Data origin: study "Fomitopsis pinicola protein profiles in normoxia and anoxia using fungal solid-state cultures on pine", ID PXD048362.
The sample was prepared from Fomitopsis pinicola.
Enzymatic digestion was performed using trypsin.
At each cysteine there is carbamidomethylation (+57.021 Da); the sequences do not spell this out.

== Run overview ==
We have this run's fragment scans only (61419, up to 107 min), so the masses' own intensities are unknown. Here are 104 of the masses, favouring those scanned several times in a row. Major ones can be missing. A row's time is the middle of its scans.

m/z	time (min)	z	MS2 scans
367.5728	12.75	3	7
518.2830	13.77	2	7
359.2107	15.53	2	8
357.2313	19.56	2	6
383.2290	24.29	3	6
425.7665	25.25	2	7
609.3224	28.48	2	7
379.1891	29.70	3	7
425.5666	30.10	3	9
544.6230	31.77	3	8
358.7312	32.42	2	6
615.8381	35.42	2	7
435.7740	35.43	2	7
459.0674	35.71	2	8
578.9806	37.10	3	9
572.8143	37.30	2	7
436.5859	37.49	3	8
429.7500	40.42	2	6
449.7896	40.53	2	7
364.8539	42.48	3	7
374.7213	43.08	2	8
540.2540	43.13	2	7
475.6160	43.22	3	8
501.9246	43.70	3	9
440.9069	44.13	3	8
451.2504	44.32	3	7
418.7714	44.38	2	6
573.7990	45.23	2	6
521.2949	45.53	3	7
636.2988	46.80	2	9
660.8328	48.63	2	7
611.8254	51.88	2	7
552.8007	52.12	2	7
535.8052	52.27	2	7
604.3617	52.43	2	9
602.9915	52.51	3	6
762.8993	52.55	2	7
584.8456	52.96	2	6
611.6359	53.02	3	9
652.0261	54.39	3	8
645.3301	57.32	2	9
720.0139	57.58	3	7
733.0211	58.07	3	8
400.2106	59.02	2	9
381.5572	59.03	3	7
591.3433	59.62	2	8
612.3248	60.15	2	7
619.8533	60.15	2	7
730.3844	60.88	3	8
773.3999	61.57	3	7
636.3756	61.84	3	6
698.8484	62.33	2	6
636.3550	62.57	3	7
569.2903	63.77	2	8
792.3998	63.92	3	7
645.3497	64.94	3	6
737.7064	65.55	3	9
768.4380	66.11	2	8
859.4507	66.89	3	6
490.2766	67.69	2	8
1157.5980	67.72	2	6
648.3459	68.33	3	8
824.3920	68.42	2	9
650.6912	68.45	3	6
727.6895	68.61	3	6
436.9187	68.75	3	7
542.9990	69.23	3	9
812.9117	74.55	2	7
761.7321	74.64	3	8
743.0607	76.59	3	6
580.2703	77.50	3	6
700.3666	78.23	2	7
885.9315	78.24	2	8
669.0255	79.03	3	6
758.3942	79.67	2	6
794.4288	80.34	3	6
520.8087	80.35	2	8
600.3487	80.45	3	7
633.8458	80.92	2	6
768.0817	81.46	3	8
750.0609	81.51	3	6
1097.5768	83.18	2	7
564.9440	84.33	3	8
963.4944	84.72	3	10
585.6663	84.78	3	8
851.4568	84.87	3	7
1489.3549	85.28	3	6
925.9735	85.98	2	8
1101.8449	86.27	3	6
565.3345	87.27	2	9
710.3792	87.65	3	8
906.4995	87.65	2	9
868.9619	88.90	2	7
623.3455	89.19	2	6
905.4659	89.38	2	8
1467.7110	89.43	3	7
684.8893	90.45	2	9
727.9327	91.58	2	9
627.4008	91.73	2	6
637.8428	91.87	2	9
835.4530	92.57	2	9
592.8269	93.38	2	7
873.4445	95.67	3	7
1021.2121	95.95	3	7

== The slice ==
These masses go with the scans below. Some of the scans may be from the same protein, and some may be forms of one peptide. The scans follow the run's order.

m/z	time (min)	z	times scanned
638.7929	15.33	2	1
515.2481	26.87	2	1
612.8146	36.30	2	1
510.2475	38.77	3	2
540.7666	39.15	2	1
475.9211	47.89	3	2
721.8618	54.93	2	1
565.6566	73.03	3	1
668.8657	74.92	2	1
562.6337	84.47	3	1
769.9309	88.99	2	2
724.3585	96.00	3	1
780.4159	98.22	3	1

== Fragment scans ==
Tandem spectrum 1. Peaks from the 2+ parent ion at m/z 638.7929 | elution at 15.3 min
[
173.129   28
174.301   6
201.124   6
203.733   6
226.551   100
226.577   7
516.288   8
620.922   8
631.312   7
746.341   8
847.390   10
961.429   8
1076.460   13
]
Peptide: SLDNTDDAAAQR - secure
Source protein: t-SNARE (DAEQUDRAFT_712374, A0A165PGU1, Daedalea quercina)
Peaks accounted for: 173.129 -> a2, 201.124 -> b2, 516.288 -> y5, 631.312 -> y6, 746.341 -> y7, 847.390 -> y8, 961.429 -> y9, 1076.460 -> y10

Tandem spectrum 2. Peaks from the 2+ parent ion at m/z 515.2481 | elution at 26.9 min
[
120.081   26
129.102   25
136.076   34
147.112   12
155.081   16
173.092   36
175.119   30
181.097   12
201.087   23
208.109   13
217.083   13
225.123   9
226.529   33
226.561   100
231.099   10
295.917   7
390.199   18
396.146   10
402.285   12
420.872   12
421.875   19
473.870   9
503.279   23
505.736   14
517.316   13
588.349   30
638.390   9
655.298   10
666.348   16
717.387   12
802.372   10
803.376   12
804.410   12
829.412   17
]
Peptide: AEYYLNEK - secure
Source protein: MICOS complex subunit MIC60 (FOMPIDRAFT_1023149, S8EEK0, Fomitopsis schrenkii)
Peaks accounted for: 129.102 -> y1-H2O, 136.076 -> Imm-Y, 147.112 -> y1, 173.092 -> a2, 201.087 -> b2, 390.199 -> y3, 503.279 -> y4, 666.348 -> y5, 829.412 -> y6

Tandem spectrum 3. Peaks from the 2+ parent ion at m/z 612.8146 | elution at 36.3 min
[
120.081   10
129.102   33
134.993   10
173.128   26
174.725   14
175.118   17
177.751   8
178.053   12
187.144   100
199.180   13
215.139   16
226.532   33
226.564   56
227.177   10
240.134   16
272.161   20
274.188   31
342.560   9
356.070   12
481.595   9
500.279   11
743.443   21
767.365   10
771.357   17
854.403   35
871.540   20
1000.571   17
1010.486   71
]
Peptide: TIGVSNTYDVR - secure
Source protein: NADP-dependent oxidoreductase domain-containing protein (FOMPIDRAFT_95982, S8EV92, Fomitopsis schrenkii)
Peaks accounted for: 175.118 -> y1, 187.144 -> a2, 215.139 -> b2, 272.161 -> b3, 274.188 -> y2, 767.365 -> y6, 854.403 -> y7, 1010.486 -> y9

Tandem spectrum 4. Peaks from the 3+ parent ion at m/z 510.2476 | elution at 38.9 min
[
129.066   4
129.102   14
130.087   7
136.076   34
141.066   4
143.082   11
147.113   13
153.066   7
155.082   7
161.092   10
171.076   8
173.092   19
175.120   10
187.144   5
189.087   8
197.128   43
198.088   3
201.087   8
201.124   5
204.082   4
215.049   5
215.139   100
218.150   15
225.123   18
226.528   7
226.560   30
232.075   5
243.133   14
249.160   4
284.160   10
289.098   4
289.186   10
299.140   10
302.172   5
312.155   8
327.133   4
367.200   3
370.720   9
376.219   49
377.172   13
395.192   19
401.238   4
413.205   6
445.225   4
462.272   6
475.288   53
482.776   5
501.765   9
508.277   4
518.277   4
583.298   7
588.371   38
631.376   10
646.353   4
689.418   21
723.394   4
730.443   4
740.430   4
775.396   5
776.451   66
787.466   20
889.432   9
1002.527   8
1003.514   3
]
Against scan 2, the neutral mass is about 499.24 Da heavier. The peaks in common include scan 2's b2. Moved by the same mass: scan 2's y1 to 646.353 (y5 here), y3 to 889.432 (y7 here), y4 to 1002.527 (y8 here).
Peptide: AEYYLNEKDLDR - probable
Source protein: MICOS complex subunit MIC60 (FOMPIDRAFT_1023149, S8EEK0, Fomitopsis schrenkii)
Peaks accounted for: 136.076 -> Imm-Y, 173.092 -> a2, 175.120 -> y1, 201.087 -> b2, 445.225 -> y7^2, 501.765 -> y8^2, 583.298 -> y9^2, 646.353 -> y5, 775.396 -> y6, 889.432 -> y7, 1002.527 -> y8
Another precursor seems to contribute: ELSTLVSAAK, charge 2, m/z 509.79; its peaks: 147.113 -> y1, 218.150 -> y2, 243.133 -> b2, 289.186 -> y3, 376.219 -> y4, 475.288 -> y5, 588.371 -> y6, 689.418 -> y7, 776.451 -> y8

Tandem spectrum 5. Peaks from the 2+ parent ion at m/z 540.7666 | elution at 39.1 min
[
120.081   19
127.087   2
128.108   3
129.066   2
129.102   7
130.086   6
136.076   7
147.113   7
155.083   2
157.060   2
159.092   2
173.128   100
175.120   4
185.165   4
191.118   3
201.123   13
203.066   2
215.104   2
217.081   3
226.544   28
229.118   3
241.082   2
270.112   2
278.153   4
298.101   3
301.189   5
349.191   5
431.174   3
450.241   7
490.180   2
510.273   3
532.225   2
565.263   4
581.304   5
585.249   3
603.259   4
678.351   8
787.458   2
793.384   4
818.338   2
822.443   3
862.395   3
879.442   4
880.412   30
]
Peptide: no peptide assigned

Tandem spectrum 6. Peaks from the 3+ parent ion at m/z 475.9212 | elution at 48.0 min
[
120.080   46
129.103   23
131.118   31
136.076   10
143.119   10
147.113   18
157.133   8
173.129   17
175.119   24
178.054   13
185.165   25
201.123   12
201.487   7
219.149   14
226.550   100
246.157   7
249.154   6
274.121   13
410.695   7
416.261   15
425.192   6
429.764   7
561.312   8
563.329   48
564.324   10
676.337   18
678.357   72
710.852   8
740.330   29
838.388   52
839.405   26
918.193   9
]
Peptide: no peptide assigned

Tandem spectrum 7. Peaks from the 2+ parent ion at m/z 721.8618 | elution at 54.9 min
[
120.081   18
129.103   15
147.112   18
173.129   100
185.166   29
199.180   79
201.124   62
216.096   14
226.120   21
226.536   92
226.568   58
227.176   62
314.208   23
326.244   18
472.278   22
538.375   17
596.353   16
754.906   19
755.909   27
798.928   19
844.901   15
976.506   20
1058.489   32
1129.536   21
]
Peptide: TVLATEFQNYEK - probable
Source protein: Cytochrome P450 (FOMPIDRAFT_1158182, S8EG44, Fomitopsis schrenkii)
Peaks accounted for: 120.081 -> Imm-F, 129.103 -> y1-H2O, 147.112 -> y1, 173.129 -> a2, 201.124 -> b2, 314.208 -> b3, 1058.489 -> y8, 1129.536 -> y9

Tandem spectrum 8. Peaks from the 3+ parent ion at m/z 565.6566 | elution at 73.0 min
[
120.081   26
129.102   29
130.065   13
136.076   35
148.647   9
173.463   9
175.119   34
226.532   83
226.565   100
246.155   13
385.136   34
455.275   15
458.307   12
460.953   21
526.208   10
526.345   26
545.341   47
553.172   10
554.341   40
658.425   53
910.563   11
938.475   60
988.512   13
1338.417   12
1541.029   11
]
Peptide: RQGLVPGDDVLSVLAR - secure
Source protein: MICOS complex subunit MIC60 (FOMPIDRAFT_1023149, S8EEK0, Fomitopsis schrenkii)
Peaks accounted for: 175.119 -> y1, 246.155 -> y2, 385.136 -> internal PGDD, 455.275 -> b4, 458.307 -> y4, 526.345 -> a5, 545.341 -> y5, 554.341 -> b5, 658.425 -> y6, 938.475 -> b9

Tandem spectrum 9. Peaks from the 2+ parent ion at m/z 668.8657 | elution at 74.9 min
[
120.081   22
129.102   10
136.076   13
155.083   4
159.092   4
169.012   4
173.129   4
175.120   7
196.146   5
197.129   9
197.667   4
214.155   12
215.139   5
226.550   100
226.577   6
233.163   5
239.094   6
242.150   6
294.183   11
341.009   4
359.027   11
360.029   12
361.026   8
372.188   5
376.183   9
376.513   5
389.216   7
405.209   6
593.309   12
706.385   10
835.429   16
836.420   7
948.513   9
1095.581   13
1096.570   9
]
Peptide: QLFIELGPTYR - secure
Source protein: a variant or close relative of Cytochrome P450 (FOMPIDRAFT_1158182, S8EG44, Fomitopsis schrenkii)
Peaks accounted for: 120.081 -> Imm-F, 136.076 -> Imm-Y, 175.120 -> y1, 214.155 -> a2, 242.150 -> b2, 372.188 -> b3-NH3, 389.216 -> b3, 593.309 -> y5, 706.385 -> y6, 835.429 -> y7, 948.513 -> y8, 1095.581 -> y9

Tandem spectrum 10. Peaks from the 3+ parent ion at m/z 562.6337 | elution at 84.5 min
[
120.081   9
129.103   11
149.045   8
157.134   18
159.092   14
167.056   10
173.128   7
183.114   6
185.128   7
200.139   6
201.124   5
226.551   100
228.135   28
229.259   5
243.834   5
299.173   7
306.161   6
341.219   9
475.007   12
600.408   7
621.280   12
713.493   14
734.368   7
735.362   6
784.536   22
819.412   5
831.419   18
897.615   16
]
Peptide: ALQDKLWPLWEMR - probable
Source protein: Cytochrome P450 (FOMPIDRAFT_1158182, S8EG44, Fomitopsis schrenkii)
Peaks accounted for: 157.134 -> a2, 159.092 -> Imm-W, 185.128 -> b2, 306.161 -> y2, 621.280 -> y4, 734.368 -> y5, 831.419 -> y6
Another precursor seems to contribute: LNLALVQILK, charge 2, m/z 562.87; its peaks: 228.135 -> b2, 341.219 -> b3, 600.408 -> y5, 713.493 -> y6, 897.615 -> y8

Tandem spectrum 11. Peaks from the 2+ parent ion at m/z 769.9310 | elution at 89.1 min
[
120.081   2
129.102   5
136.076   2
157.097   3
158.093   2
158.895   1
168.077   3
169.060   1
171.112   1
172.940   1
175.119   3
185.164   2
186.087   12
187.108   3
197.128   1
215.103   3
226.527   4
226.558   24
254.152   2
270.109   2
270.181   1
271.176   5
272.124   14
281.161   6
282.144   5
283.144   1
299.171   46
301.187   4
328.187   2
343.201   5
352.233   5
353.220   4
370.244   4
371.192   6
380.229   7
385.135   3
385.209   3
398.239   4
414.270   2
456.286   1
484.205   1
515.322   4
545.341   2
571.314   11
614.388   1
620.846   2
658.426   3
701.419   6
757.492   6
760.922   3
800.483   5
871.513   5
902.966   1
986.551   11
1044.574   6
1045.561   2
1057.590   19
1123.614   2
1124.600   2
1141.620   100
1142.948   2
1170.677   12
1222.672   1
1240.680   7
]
Against scan 8, the neutral mass is about 156.10 Da lighter. Recurring here: that scan's y1, y5 and y6. Moved by the same mass: that scan's b4 to 299.171 (b3 here), b5 to 398.239 (b4 here).
Peptide: QGLVPGDDVLSVLAR - secure
Source protein: MICOS complex subunit MIC60 (FOMPIDRAFT_1023149, S8EEK0, Fomitopsis schrenkii)
Peaks accounted for: 158.093 -> a2, 168.077 -> b2-H2O, 169.060 -> b2-NH3, 171.112 -> internal GL, 175.119 -> y1, 186.087 -> b2, 187.108 -> internal SV, 197.128 -> internal VP, 215.103 -> internal DV, 254.152 -> internal VPG, 270.109 -> internal PGD, 270.181 -> internal GLV, 271.176 -> a3, 281.161 -> b3-H2O, 282.144 -> b3-NH3, 299.171 -> b3, 328.187 -> internal DVL, 370.244 -> y7-H2O^2, 380.229 -> b4-H2O, 385.135 -> internal PGDD, 398.239 -> b4, 484.205 -> internal PGDDV, 545.341 -> y5, 571.314 -> y11^2, 620.846 -> y12^2, 658.426 -> y6, 757.492 -> y7, 760.922 -> precursor-H2O^2, 1044.574 -> y10, 1123.614 -> y11-H2O, 1124.600 -> y11-NH3, 1141.620 -> y11, 1222.672 -> y12-H2O, 1240.680 -> y12

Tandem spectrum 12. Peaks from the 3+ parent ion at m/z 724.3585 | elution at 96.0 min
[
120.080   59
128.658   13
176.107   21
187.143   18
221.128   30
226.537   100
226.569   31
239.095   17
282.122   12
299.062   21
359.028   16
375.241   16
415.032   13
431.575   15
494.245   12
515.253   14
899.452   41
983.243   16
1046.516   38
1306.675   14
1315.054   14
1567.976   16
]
Peptide: FTLDSATEFLFGACVHSLR - uncertain
Source protein: Cytochrome P450 (FOMPIDRAFT_1158182, S8EG44, Fomitopsis schrenkii), if the peptide is right
Peaks accounted for: 120.080 -> Imm-F, 221.128 -> a2, 375.241 -> y3, 515.253 -> y9-NH3^2, 899.452 -> y8, 1046.516 -> y9, 1306.675 -> y11

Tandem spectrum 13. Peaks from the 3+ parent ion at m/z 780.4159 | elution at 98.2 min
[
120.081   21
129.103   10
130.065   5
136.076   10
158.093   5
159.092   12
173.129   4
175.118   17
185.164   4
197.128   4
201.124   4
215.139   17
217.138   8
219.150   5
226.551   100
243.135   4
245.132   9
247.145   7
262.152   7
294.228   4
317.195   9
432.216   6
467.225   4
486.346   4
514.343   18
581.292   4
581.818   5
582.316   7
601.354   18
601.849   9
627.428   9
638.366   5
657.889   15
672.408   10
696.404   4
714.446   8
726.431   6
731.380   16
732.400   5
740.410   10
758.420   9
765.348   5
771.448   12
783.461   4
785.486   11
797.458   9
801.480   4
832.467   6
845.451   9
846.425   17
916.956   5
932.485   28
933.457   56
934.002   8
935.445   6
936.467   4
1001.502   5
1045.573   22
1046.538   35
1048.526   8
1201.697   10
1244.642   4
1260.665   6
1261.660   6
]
Peptide: ELNQLKGPAQTLLSDWLDAAR - probable
Source protein: MICOS complex subunit MIC60 (FOMPIDRAFT_1023149, S8EEK0, Fomitopsis schrenkii)
Peaks accounted for: 158.093 -> y1-NH3, 159.092 -> Imm-W, 175.118 -> y1, 215.139 -> a2, 243.135 -> b2, 317.195 -> y3, 432.216 -> y4, 467.225 -> y8^2, 581.292 -> b5-NH3, 581.818 -> b11-H2O^2, 582.316 -> b11-NH3^2, 638.366 -> b12-H2O^2, 731.380 -> y6, 846.425 -> y7, 933.457 -> y8, 1046.538 -> y9, 1260.665 -> y11, 1261.660 -> y11 13C

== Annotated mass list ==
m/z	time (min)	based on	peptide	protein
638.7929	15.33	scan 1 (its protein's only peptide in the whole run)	SLDNTDDAAAQR	t-SNARE (A0A165PGU1) (rests on one peptide)
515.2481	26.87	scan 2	AEYYLNEK	MICOS complex subunit MIC60 (S8EEK0)
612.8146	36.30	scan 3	TIGVSNTYDVR	NADP-dependent oxidoreductase domain-containing protein (S8EV92)
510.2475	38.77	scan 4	AEYYLNEKDLDR	MICOS complex subunit MIC60 (S8EEK0)
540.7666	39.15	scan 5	not assigned	-
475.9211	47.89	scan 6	not assigned	-
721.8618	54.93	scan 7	TVLATEFQNYEK	Cytochrome P450 (S8EG44)
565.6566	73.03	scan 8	RQGLVPGDDVLSVLAR	MICOS complex subunit MIC60 (S8EEK0)
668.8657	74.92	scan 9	QLFIELGPTYR	a variant or close relative of Cytochrome P450 (S8EG44)
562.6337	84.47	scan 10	ALQDKLWPLWEMR	Cytochrome P450 (S8EG44)
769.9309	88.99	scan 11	QGLVPGDDVLSVLAR	MICOS complex subunit MIC60 (S8EEK0)
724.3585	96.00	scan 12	FTLDSATEFLFGACVHSLR (uncertain)	Cytochrome P450 (S8EG44), if the peptide is right
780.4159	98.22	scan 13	ELNQLKGPAQTLLSDWLDAAR	MICOS complex subunit MIC60 (S8EEK0)

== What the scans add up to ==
- Scans 2, 4, 8, 11 and 13: 5 peptides of MICOS complex subunit MIC60 (FOMPIDRAFT_1023149, S8EEK0, Fomitopsis schrenkii). These scans cover residues 602-629 and 633-653 of its 679 residues.
- Scans 7, 9 and 10: 3 peptides of Cytochrome P450 (FOMPIDRAFT_1158182, S8EG44, Fomitopsis schrenkii) or of its close relatives. Scan 12 may belong here too.